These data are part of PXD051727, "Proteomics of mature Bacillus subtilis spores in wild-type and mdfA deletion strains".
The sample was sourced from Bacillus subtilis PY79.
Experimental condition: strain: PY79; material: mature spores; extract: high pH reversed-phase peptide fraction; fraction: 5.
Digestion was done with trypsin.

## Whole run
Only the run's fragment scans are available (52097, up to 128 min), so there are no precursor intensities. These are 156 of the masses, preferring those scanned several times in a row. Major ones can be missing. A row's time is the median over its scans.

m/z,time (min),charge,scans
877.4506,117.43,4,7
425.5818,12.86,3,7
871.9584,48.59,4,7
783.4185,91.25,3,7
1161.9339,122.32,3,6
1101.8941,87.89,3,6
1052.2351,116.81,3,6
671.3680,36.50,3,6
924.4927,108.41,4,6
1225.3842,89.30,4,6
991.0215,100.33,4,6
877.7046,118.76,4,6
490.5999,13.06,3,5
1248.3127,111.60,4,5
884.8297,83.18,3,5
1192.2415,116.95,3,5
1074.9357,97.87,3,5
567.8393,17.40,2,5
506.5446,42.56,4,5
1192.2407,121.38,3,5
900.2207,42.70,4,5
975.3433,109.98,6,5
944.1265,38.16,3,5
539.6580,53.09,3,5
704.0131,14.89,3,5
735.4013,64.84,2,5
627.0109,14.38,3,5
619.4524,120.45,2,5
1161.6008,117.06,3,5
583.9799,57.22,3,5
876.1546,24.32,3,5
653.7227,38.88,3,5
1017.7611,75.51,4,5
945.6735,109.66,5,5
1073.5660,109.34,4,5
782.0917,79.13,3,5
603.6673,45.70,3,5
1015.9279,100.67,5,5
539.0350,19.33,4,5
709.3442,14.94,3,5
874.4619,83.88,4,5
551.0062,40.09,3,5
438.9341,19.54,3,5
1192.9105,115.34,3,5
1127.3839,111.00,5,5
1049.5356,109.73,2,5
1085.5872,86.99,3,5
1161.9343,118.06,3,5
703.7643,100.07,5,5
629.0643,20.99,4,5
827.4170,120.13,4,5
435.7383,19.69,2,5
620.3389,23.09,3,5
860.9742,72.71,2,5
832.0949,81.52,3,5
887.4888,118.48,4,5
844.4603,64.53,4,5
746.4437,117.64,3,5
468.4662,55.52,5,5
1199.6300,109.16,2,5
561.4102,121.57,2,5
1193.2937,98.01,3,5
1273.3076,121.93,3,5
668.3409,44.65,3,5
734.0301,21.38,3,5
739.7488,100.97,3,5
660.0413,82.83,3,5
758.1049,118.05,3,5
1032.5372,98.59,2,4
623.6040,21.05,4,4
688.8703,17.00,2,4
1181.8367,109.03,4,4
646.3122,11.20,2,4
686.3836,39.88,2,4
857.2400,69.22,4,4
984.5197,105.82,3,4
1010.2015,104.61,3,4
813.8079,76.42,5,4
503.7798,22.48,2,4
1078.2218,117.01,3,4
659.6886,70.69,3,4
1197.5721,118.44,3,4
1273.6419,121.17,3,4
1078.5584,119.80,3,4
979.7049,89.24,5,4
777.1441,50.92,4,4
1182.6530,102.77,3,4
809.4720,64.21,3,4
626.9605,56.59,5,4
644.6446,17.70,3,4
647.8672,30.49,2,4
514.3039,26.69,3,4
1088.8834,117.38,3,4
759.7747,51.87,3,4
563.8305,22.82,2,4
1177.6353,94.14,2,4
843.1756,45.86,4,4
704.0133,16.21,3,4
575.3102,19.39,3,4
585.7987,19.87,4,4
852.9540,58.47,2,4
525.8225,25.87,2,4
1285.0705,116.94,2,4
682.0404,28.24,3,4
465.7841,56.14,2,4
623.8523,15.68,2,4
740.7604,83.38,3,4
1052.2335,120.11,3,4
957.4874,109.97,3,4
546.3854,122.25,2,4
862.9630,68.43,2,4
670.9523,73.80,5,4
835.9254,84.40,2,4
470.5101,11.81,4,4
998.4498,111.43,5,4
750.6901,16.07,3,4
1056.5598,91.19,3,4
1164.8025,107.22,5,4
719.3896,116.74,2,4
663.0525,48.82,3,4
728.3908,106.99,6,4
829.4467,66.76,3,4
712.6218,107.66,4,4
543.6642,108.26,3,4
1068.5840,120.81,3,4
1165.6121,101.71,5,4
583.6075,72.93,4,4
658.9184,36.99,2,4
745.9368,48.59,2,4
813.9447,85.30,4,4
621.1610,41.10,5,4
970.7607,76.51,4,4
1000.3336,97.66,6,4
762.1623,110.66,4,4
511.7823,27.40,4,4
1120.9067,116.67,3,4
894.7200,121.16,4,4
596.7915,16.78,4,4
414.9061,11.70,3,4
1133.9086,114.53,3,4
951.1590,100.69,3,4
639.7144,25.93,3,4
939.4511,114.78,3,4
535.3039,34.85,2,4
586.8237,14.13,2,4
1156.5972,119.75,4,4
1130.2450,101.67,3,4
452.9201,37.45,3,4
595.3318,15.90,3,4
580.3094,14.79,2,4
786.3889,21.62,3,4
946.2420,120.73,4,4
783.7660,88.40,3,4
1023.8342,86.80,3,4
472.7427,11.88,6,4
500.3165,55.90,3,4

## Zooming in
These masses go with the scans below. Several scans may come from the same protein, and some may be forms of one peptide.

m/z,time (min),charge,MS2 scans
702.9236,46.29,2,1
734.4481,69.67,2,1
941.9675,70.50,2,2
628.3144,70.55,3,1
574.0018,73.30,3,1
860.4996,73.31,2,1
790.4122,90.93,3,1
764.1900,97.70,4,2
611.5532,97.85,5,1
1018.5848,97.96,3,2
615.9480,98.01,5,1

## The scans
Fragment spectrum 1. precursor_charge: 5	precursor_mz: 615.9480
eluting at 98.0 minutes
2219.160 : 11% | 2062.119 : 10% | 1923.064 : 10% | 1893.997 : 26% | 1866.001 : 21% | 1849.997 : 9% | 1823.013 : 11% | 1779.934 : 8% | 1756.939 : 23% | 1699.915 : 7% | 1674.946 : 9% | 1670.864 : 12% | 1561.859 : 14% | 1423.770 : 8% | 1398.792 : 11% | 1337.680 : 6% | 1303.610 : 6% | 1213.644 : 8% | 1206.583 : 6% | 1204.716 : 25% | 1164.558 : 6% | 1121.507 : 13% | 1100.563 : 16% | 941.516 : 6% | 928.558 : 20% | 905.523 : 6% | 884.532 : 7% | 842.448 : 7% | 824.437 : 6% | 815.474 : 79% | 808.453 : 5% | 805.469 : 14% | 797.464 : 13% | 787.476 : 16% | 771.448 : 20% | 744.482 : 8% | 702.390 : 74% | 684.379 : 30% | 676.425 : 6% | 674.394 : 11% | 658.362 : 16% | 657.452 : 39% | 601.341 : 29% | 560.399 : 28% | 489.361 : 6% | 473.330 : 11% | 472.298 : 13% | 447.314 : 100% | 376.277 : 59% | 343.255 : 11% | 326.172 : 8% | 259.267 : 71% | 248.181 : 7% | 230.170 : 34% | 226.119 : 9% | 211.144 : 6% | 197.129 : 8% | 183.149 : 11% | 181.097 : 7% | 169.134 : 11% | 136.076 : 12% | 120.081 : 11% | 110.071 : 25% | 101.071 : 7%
Call: [TMT6plex]-IEETLIQPTFIYGHPVEISPLAK[TMT6plex] plus a sodium ion in place of a proton (+21.982 Da), site not determined [highly likely]
Ion assignments: imm. Q = 101.071 | imm. H = 110.071 | imm. F = 120.081 | imm. Y = 136.076 | PV-CO internal = 169.134 | PL-CO internal = 183.149 | PV internal = 197.129 | PL internal = 211.144 | QP internal = 226.119 | intact tag = 230.170 | b1 = 343.255 | y1 = 376.277 | y2 = 447.314 | b2 = 472.298 | y3 = 560.399 | b3 = 601.341 | y4 = 657.452 | a4 = 674.394 | b4-H2O = 684.379 | b4 = 702.390 | y5 = 744.482 | a5 = 787.476 | b5-H2O = 797.464 | b5 = 815.474 | b6 = 928.558 | y9 = 1204.716 | y11 = 1398.792 | y12 = 1561.859 | y13 = 1674.946 | y15 = 1923.064 | b17 = 2219.160

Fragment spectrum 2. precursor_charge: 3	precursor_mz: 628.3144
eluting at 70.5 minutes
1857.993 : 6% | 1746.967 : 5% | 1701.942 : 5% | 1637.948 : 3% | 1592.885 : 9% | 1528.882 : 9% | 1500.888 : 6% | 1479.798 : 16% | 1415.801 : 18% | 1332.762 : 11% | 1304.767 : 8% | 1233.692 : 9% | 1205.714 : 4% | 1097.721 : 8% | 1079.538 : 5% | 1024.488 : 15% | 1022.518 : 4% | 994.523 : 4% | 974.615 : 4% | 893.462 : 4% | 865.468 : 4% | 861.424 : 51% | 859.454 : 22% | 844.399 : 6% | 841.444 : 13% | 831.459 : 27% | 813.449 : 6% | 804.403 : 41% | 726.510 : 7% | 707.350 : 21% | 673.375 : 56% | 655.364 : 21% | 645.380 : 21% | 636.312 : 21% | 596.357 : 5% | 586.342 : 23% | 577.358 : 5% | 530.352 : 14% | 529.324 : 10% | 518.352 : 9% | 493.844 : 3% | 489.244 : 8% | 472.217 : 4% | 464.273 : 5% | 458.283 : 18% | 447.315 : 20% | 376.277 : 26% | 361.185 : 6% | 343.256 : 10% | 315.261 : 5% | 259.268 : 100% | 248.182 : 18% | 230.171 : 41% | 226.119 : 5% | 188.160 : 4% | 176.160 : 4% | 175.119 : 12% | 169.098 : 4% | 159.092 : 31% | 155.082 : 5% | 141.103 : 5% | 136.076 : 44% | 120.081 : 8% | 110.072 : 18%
Call: [TMT6plex]-LDAGSWYGPAFQGER [almost certain]
Ion assignments: imm. F = 120.081 | imm. Y = 136.076 | PA-CO internal = 141.103 | GP internal = 155.082 | imm. W = 159.092 | PA internal = 169.098 | y1 = 175.119 | GPA internal = 226.119 | intact tag = 230.171 | a1 = 315.261 | b1 = 343.256 | y3 = 361.185 | b2 = 458.283 | y4-NH3 = 472.217 | y4 = 489.244 | b3 = 529.324 | b4 = 586.342 | y5 = 636.312 | a5 = 645.380 | b5-H2O = 655.364 | b5 = 673.375 | y6 = 707.350 | y7 = 804.403 | a6 = 831.459 | b6-H2O = 841.444 | y8-NH3 = 844.399 | b6 = 859.454 | y8 = 861.424 | a7 = 994.523 | b7 = 1022.518 | y9 = 1024.488 | b8 = 1079.538

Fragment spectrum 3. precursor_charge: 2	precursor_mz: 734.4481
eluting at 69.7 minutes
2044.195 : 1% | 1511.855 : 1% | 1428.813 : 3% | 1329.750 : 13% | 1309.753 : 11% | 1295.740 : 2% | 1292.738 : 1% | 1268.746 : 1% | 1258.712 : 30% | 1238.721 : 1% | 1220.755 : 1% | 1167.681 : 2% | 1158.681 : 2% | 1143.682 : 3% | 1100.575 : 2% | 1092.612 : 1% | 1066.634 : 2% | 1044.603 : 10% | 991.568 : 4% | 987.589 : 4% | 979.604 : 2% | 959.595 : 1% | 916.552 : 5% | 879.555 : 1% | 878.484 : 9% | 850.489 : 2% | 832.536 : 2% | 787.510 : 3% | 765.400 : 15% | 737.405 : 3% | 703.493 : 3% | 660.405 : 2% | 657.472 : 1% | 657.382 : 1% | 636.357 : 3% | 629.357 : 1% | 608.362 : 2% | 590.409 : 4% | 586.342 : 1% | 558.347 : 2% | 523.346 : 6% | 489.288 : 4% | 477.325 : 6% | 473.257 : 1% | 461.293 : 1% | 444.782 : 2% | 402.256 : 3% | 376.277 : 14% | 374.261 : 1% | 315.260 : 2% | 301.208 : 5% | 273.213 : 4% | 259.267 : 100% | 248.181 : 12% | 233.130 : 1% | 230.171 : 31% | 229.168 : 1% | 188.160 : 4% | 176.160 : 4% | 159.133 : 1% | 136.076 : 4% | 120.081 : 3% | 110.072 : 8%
Call: [TMT6plex]-ATSFELLTK[TMT6plex] [almost certain]
Ion assignments: imm. F = 120.081 | intact tag = 230.171 | a1 = 273.213 | b1 = 301.208 | a2 = 374.261 | y1 = 376.277 | b2 = 402.256 | a3 = 461.293 | y2 = 477.325 | b3 = 489.288 | y3 = 590.409 | a4 = 608.362 | b4 = 636.357 | y4 = 703.493 | a5 = 737.405 | b5 = 765.400 | y5 = 832.536 | a6 = 850.489 | b6 = 878.484 | y6 = 979.604 | b7 = 991.568 | y7 = 1066.634 | b8 = 1092.612 | y8 = 1167.681

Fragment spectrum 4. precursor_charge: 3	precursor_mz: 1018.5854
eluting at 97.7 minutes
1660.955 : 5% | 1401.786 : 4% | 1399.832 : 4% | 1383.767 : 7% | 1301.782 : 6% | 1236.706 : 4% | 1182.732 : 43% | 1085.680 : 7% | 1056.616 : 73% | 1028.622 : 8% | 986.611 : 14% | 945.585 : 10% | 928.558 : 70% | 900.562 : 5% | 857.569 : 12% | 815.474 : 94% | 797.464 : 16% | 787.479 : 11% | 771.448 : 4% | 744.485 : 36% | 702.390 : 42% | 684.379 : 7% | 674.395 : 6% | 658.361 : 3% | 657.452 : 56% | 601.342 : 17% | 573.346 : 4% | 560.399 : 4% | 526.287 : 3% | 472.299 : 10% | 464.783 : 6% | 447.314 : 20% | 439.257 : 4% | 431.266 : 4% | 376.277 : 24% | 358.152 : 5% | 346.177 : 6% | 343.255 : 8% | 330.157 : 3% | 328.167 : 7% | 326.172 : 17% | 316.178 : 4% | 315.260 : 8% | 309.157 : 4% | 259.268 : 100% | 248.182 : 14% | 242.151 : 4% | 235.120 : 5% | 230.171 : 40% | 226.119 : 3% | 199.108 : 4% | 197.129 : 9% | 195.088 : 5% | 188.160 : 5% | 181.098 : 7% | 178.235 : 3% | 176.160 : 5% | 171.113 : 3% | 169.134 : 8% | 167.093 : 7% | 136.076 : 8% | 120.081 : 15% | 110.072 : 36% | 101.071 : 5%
Compared with scan 1, the neutral mass is about 21.97 Da lighter. The peaks in common include scan 1's b4, b5, b6, y1, y2, y3, y4 and y5. Moved by the same mass: scan 1's y9 to 1182.732.
Call: [TMT6plex]-IEETLIQPTFIYGHPVEISPLAK[TMT6plex] [almost certain]
Ion assignments: imm. Q = 101.071 | imm. H = 110.072 | imm. F = 120.081 | imm. Y = 136.076 | GH-CO internal = 167.093 | PV-CO internal = 169.134 | PT-CO internal = 171.113 | PT-H2O internal = 181.098 | GH internal = 195.088 | PV internal = 197.129 | PT internal = 199.108 | QP internal = 226.119 | intact tag = 230.171 | HP internal = 235.120 | IQ internal = 242.151 | a1 = 315.260 | PVE internal = 326.172 | PTF-H2O internal = 328.167 | b1 = 343.255 | PTF internal = 346.177 | YGH internal = 358.152 | y1 = 376.277 | PVEI internal = 439.257 | y2 = 447.314 | b2 = 472.299 | PVEIS internal = 526.287 | y3 = 560.399 | a3 = 573.346 | b3 = 601.342 | y4 = 657.452 | a4 = 674.395 | b4-H2O = 684.379 | b4 = 702.390 | y5 = 744.485 | a5 = 787.479 | b5-H2O = 797.464 | b5 = 815.474 | y6 = 857.569 | a6 = 900.562 | b6 = 928.558 | y7 = 986.611 | a7 = 1028.622 | b7 = 1056.616 | y8 = 1085.680 | y9 = 1182.732 | b9-H2O = 1236.706 | y10-H2O = 1301.782 | b10-H2O = 1383.767 | b10 = 1401.786

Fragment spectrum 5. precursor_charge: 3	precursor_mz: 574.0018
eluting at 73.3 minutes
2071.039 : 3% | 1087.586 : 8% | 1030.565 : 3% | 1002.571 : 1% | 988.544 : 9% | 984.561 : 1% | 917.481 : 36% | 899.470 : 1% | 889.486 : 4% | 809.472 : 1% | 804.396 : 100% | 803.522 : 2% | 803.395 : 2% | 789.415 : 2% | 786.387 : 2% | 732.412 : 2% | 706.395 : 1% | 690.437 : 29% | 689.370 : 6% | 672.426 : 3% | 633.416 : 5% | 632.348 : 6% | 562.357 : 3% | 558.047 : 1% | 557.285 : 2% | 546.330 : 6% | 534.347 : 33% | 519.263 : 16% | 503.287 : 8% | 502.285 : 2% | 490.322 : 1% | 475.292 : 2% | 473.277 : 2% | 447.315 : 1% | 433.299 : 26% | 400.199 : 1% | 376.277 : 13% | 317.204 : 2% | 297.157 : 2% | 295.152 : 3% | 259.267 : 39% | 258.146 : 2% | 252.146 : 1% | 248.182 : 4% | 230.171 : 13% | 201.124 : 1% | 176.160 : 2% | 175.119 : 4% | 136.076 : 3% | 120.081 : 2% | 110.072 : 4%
Call: [TMT6plex]-SSDLGDLIGVTGK[TMT6plex] [almost certain]
Ion assignments: VT internal = 201.124 | intact tag = 230.171 | GVT internal = 258.146 | b1 = 317.204 | y1 = 376.277 | y2 = 433.299 | b3 = 519.263 | y3 = 534.347 | b4 = 632.348 | y4 = 633.416 | y5-H2O = 672.426 | b5 = 689.370 | y5 = 690.437 | b6-H2O = 786.387 | y6 = 803.522 | b6 = 804.396 | a7 = 889.486 | b7-H2O = 899.470 | b7 = 917.481 | a8 = 1002.571 | b8 = 1030.565 | b9 = 1087.586

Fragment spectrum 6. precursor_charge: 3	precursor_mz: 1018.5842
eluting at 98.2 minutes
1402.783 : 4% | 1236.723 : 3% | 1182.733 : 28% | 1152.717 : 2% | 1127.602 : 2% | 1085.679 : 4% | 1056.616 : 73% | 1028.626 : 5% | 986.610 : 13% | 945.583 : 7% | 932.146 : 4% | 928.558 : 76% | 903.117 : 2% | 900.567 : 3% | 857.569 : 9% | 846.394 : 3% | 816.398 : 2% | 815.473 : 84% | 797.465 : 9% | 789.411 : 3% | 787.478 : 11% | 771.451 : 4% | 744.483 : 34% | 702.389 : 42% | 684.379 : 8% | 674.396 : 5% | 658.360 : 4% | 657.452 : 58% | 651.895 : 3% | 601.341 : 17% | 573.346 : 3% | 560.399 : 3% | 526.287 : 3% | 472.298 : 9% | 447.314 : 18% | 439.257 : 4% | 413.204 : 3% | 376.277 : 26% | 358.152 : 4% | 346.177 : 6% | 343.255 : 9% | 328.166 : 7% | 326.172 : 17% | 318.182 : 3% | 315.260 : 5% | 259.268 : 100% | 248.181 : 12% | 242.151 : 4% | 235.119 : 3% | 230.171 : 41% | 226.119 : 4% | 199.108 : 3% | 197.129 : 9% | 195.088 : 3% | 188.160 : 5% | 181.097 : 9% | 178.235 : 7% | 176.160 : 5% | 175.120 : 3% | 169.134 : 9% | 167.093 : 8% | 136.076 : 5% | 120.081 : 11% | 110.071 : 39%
The same precursor as scan 4. Recurring here: that scan's y2, y3, y4, y5, y6, y7, y8 and y9.
Call: [TMT6plex]-IEETLIQPTFIYGHPVEISPLAK[TMT6plex] [almost certain]
Ion assignments: imm. H = 110.071 | imm. F = 120.081 | imm. Y = 136.076 | GH-CO internal = 167.093 | PV-CO internal = 169.134 | PT-H2O internal = 181.097 | GH internal = 195.088 | PV internal = 197.129 | PT internal = 199.108 | QP internal = 226.119 | intact tag = 230.171 | HP internal = 235.119 | IQ internal = 242.151 | a1 = 315.260 | PVE internal = 326.172 | PTF-H2O internal = 328.166 | b1 = 343.255 | PTF internal = 346.177 | YGH internal = 358.152 | y1 = 376.277 | PVEI internal = 439.257 | y2 = 447.314 | b2 = 472.298 | PVEIS internal = 526.287 | y3 = 560.399 | a3 = 573.346 | b3 = 601.341 | y4 = 657.452 | a4 = 674.396 | b4-H2O = 684.379 | b4 = 702.389 | y5 = 744.483 | a5 = 787.478 | b5-H2O = 797.465 | b5 = 815.473 | y6 = 857.569 | a6 = 900.567 | b6 = 928.558 | y7 = 986.610 | a7 = 1028.626 | b7 = 1056.616 | y8 = 1085.679 | y9 = 1182.733

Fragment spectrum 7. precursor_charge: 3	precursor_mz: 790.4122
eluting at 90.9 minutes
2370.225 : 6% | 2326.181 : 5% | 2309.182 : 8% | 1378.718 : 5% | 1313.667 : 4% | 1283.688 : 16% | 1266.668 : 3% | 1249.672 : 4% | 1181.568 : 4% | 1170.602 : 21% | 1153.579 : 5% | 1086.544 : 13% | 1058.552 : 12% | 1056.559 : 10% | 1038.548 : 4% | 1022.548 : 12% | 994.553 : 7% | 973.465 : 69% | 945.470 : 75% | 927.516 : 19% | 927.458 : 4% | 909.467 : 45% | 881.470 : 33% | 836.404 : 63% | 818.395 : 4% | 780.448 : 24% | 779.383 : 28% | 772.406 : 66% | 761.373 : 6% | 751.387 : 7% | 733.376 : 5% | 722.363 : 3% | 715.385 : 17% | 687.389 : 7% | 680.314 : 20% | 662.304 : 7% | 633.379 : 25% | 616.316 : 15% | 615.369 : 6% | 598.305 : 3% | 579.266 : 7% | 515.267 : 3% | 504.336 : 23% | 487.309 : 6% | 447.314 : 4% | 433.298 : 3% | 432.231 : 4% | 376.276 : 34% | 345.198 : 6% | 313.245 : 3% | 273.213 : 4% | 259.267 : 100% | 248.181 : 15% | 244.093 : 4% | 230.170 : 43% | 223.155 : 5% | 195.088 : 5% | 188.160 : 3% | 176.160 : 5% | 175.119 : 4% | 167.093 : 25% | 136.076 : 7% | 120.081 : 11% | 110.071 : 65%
Call: [TMT6plex]-DSM[Oxidation]TVGHIINEFFEQK[TMT6plex] [almost certain]
Ion assignments: imm. H = 110.071 | imm. F = 120.081 | GH-CO internal = 167.093 | GH internal = 195.088 | intact tag = 230.170 | NE internal = 244.093 | b1 = 345.198 | y1 = 376.276 | b2 = 432.231 | y2-NH3 = 487.309 | y2 = 504.336 | b3-CH4SO = 515.267 | b3 = 579.266 | y3-H2O = 615.369 | b4-CH4SO = 616.316 | y3 = 633.379 | b4-H2O = 662.304 | b4 = 680.314 | b5-CH4SO = 715.385 | a5 = 751.387 | b5-H2O = 761.373 | b6-CH4SO = 772.406 | b5 = 779.383 | y4 = 780.448 | b6-H2O = 818.395 | b6 = 836.404 | b7-CH4SO = 909.467 | y5 = 927.516 | a7 = 945.470 | b7 = 973.465 | b8-CH4SO = 1022.548 | y6-H2O = 1038.548 | y6 = 1056.559 | a8 = 1058.552 | b8 = 1086.544 | y7-NH3 = 1153.579 | y7 = 1170.602 | b10-CH4SO = 1249.672 | y8-NH3 = 1266.668 | y8 = 1283.688 | b10 = 1313.667 | b11-CH4SO = 1378.718

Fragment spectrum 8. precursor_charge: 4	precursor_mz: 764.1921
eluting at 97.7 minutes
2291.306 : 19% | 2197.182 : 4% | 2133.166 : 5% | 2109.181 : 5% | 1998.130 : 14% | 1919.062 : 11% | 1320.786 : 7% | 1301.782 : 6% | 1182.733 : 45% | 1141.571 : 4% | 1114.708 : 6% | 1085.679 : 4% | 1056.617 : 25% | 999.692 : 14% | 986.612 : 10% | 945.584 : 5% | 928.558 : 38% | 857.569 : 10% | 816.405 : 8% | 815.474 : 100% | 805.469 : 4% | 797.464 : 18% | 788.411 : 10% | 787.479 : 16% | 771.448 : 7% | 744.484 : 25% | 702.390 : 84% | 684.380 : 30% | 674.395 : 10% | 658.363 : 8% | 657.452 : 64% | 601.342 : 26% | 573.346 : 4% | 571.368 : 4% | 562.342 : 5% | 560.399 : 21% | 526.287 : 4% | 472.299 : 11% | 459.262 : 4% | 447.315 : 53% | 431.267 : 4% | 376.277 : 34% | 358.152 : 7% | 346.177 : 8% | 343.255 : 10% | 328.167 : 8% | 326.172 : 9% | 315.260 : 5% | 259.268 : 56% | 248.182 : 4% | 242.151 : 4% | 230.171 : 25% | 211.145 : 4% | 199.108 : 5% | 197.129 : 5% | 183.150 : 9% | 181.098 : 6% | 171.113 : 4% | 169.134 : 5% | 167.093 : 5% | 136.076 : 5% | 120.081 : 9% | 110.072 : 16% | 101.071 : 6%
Same neutral mass as scan 4, at another charge and at about the same time. Shared peaks include scan 4's y2, y3, y4, y5, y6, y7, y8 and y9.
Call: [TMT6plex]-IEETLIQPTFIYGHPVEISPLAK[TMT6plex] [almost certain]
Ion assignments: imm. Q = 101.071 | imm. H = 110.072 | imm. F = 120.081 | imm. Y = 136.076 | PV-CO internal = 169.134 | PT-CO internal = 171.113 | PT-H2O internal = 181.098 | PL-CO internal = 183.150 | PV internal = 197.129 | PT internal = 199.108 | PL internal = 211.145 | intact tag = 230.171 | IQ internal = 242.151 | a1 = 315.260 | PVE internal = 326.172 | PTF-H2O internal = 328.167 | b1 = 343.255 | PTF internal = 346.177 | YGH internal = 358.152 | y1 = 376.277 | y2 = 447.315 | PTFI internal = 459.262 | b2 = 472.299 | PVEIS internal = 526.287 | y3 = 560.399 | a3 = 573.346 | b3 = 601.342 | y4 = 657.452 | a4 = 674.395 | b4-H2O = 684.380 | b4 = 702.390 | y5 = 744.484 | a5 = 787.479 | b5-H2O = 797.464 | b5 = 815.474 | y6 = 857.569 | b6 = 928.558 | y7 = 986.612 | b7 = 1056.617 | y8 = 1085.679 | y9 = 1182.733 | y10-H2O = 1301.782 | y16 = 1998.130 | y17-NH3 = 2109.181 | b17 = 2197.182

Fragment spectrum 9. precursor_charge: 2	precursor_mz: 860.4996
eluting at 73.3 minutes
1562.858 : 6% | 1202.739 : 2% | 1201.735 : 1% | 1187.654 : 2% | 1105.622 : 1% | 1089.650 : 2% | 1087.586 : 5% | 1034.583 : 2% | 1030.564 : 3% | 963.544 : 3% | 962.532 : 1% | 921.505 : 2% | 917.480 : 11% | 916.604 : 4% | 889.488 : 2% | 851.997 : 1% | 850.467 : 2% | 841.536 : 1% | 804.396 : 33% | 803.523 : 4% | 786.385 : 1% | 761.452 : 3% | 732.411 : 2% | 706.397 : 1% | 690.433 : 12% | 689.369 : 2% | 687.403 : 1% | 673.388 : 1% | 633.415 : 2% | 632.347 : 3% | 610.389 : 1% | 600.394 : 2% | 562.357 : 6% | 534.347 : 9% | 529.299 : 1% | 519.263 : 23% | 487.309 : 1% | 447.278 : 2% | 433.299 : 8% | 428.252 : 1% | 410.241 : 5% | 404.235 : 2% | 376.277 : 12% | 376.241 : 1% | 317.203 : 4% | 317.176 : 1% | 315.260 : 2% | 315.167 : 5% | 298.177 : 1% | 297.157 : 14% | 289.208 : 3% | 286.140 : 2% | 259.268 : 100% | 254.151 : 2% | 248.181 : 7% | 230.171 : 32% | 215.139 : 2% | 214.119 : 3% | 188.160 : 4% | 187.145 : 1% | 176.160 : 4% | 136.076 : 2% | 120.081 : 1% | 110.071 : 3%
Same neutral mass as scan 5, in a different charge state and at about the same time. Shared peaks include scan 5's b8, b9, y1, y2, y3, y4, y5 and y6.
Call: [TMT6plex]-SSDLGDLIGVTGK[TMT6plex] [almost certain]
Ion assignments: intact tag = 230.171 | DLG internal = 286.140 | a1 = 289.208 | GVTG internal = 315.167 | b1 = 317.203 | a2 = 376.241 | y1 = 376.277 | b2 = 404.235 | y2 = 433.299 | b3 = 519.263 | y3 = 534.347 | b4 = 632.347 | y4 = 633.415 | b5 = 689.369 | y5 = 690.433 | b6-H2O = 786.385 | y6 = 803.523 | b6 = 804.396 | a7 = 889.488 | y7 = 916.604 | b7 = 917.480 | b8 = 1030.564 | b9 = 1087.586 | y10 = 1201.735 | y10 13C = 1202.739

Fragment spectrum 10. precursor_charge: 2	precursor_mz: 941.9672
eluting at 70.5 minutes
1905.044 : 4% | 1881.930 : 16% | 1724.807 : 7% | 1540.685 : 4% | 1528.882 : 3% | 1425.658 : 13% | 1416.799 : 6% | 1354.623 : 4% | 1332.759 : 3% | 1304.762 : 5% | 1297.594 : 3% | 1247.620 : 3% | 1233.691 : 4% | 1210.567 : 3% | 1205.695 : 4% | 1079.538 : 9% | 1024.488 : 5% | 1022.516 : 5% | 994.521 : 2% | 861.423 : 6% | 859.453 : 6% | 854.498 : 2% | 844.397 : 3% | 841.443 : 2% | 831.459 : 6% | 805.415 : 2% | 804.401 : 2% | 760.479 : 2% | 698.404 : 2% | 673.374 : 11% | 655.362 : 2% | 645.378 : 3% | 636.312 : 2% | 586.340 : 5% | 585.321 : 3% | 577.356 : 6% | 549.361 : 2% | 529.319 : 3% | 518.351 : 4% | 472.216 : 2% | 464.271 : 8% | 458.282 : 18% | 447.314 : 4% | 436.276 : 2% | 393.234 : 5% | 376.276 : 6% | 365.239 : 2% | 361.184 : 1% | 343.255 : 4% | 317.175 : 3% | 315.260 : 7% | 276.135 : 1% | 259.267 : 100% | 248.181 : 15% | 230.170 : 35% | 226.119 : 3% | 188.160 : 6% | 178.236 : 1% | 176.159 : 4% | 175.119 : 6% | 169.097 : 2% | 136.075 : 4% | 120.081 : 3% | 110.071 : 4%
The same neutral mass as scan 2, in a different charge state and at about the same time. Shared peaks include scan 2's b7, b8, y1, y3, y5, y7, y8 and y9.
Call: [TMT6plex]-LDAGSWYGPAFQGER [almost certain]
Ion assignments: imm. F = 120.081 | imm. Y = 136.075 | y1 = 175.119 | GPA internal = 226.119 | intact tag = 230.170 | a1 = 315.260 | b1 = 343.255 | y3 = 361.184 | b2 = 458.282 | y4-NH3 = 472.216 | b3 = 529.319 | b4 = 586.340 | y5 = 636.312 | a5 = 645.378 | b5-H2O = 655.362 | b5 = 673.374 | y7 = 804.401 | a6 = 831.459 | b6-H2O = 841.443 | y8-NH3 = 844.397 | b6 = 859.453 | y8 = 861.423 | a7 = 994.521 | b7 = 1022.516 | y9 = 1024.488 | b8 = 1079.538 | y10 = 1210.567 | b10 = 1247.620 | y11 = 1297.594 | y12 = 1354.623 | y13 = 1425.658 | y14 = 1540.685

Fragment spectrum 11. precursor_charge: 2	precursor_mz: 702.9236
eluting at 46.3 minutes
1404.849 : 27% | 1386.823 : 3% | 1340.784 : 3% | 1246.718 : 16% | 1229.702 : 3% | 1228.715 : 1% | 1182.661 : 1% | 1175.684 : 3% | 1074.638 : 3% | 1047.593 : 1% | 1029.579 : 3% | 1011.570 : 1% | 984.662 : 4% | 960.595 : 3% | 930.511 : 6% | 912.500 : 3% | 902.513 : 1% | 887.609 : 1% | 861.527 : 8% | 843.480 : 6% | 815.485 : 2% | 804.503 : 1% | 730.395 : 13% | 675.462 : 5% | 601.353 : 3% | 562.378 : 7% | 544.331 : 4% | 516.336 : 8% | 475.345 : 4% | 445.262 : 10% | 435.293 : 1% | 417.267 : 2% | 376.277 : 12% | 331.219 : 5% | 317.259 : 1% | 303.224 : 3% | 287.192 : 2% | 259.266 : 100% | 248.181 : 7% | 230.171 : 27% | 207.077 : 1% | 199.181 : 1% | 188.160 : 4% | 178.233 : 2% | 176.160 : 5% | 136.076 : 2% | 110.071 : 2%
Call: [TMT6plex]-TNVGELSVK[TMT6plex] [almost certain]
Ion assignments: intact tag = 230.171 | a1 = 303.224 | b1 = 331.219 | y1 = 376.277 | a2 = 417.267 | b2 = 445.262 | y2 = 475.345 | a3 = 516.336 | b3 = 544.331 | y3 = 562.378 | b4 = 601.353 | y4 = 675.462 | b5 = 730.395 | y5 = 804.503 | a6 = 815.485 | b6 = 843.480 | y6 = 861.527 | a7 = 902.513 | b7-H2O = 912.500 | b7 = 930.511 | y7 = 960.595 | b8-H2O = 1011.570 | b8 = 1029.579 | y8 = 1074.638 | parent = 1404.849

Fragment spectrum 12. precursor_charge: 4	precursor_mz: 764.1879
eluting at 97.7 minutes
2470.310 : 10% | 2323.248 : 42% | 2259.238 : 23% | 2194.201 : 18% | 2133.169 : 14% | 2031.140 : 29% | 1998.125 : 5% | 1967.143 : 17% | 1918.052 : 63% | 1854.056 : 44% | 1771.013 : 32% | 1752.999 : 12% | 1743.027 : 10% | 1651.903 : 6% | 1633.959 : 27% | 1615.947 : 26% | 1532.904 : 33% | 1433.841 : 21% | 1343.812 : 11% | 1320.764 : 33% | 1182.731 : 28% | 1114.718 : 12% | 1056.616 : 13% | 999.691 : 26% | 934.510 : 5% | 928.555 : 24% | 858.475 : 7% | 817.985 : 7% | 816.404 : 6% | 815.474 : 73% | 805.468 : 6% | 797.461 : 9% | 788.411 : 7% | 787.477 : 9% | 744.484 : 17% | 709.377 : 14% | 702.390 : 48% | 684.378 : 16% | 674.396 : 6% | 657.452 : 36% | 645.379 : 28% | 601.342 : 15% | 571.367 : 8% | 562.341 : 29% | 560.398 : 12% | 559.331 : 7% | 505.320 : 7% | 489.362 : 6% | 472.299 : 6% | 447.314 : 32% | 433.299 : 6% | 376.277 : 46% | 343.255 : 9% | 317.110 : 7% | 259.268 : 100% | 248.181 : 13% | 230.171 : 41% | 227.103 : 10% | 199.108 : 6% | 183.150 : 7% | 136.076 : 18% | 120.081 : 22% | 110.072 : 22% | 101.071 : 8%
The same neutral mass as scan 6, in a different charge state. The peaks in common include scan 6's b6, b7, y1, y2, y3, y4, y5 and y9.
Call: [TMT6plex]-IEETLIQPTFIYGHPVEISPLAK[TMT6plex] [almost certain]
Ion assignments: imm. Q = 101.071 | imm. H = 110.072 | imm. F = 120.081 | imm. Y = 136.076 | intact tag = 230.171 | b1 = 343.255 | y1 = 376.277 | y2 = 447.314 | b2 = 472.299 | y3 = 560.398 | b3 = 601.342 | y4 = 657.452 | a4 = 674.396 | b4-H2O = 684.378 | b4 = 702.390 | y5 = 744.484 | a5 = 787.477 | b5-H2O = 797.461 | b5 = 815.474 | y13-H2O++ = 817.985 | b6 = 928.555 | b7 = 1056.616 | y9 = 1182.731 | y16 = 1998.125

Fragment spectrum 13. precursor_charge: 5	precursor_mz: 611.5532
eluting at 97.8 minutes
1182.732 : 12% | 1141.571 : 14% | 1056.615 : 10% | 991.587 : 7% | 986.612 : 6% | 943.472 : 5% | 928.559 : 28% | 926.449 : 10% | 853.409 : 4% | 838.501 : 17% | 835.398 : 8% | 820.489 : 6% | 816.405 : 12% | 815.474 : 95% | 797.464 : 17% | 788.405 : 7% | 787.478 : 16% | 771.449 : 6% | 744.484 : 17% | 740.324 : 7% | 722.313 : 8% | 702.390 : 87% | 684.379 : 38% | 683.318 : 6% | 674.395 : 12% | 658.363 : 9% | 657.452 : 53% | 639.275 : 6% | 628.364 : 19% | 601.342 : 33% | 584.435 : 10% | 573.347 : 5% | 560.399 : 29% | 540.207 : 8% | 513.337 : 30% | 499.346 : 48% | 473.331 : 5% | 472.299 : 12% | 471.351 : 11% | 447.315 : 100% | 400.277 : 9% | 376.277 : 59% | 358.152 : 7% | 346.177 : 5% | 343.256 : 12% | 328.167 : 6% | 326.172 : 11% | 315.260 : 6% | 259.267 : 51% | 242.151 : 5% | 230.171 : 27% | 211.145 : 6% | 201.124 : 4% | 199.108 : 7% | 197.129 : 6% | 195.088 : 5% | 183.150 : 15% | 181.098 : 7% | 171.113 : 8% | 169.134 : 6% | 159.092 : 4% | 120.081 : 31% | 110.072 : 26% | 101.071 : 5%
The same neutral mass as scan 6, in a different charge state and at about the same time. The peaks in common include that scan's b7, y1, y2, y3, y4, y5, y7 and y9.
Call: [TMT6plex]-IEETLIQPTFIYGHPVEISPLAK[TMT6plex] [almost certain]
Ion assignments: imm. Q = 101.071 | imm. H = 110.072 | imm. F = 120.081 | PV-CO internal = 169.134 | PT-CO internal = 171.113 | PT-H2O internal = 181.098 | PL-CO internal = 183.150 | GH internal = 195.088 | PV internal = 197.129 | PT internal = 199.108 | IS internal = 201.124 | PL internal = 211.145 | intact tag = 230.171 | IQ internal = 242.151 | a1 = 315.260 | PVE internal = 326.172 | PTF-H2O internal = 328.167 | b1 = 343.256 | PTF internal = 346.177 | YGH internal = 358.152 | y1 = 376.277 | y2 = 447.315 | b2 = 472.299 | y3 = 560.399 | a3 = 573.347 | b3 = 601.342 | y4 = 657.452 | a4 = 674.395 | b4-H2O = 684.379 | b4 = 702.390 | y5 = 744.484 | a5 = 787.478 | b5-H2O = 797.464 | b5 = 815.474 | b6 = 928.559 | y7 = 986.612 | b7 = 1056.615 | y9 = 1182.732

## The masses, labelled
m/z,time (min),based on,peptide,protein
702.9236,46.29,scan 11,[TMT6plex]-TNVGELSVK[TMT6plex],lysS
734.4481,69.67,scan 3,[TMT6plex]-ATSFELLTK[TMT6plex],lysS
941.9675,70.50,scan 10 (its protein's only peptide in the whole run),[TMT6plex]-LDAGSWYGPAFQGER,yhdW (rests on one peptide)
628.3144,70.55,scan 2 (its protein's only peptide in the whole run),[TMT6plex]-LDAGSWYGPAFQGER,yhdW (rests on one peptide)
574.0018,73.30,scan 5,[TMT6plex]-SSDLGDLIGVTGK[TMT6plex],lysS
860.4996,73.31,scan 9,[TMT6plex]-SSDLGDLIGVTGK[TMT6plex],lysS
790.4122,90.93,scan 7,[TMT6plex]-DSM[Oxidation]TVGHIINEFFEQK[TMT6plex],lysS
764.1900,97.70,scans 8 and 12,[TMT6plex]-IEETLIQPTFIYGHPVEISPLAK[TMT6plex],lysS
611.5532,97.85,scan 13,[TMT6plex]-IEETLIQPTFIYGHPVEISPLAK[TMT6plex],lysS
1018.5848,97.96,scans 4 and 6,[TMT6plex]-IEETLIQPTFIYGHPVEISPLAK[TMT6plex],lysS
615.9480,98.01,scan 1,"[TMT6plex]-IEETLIQPTFIYGHPVEISPLAK[TMT6plex] and a sodium ion in place of a proton (+21.982 Da), position not fixed by the fragments",lysS

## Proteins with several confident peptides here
- Scans 1, 3, 4, 5, 6, 7, 8, 9, 11, 12 and 13: 5 peptides of Lysine--tRNA ligase (lysS, P37477). These scans cover residues 111-123, 127-144 and 359-397 of its 499 residues.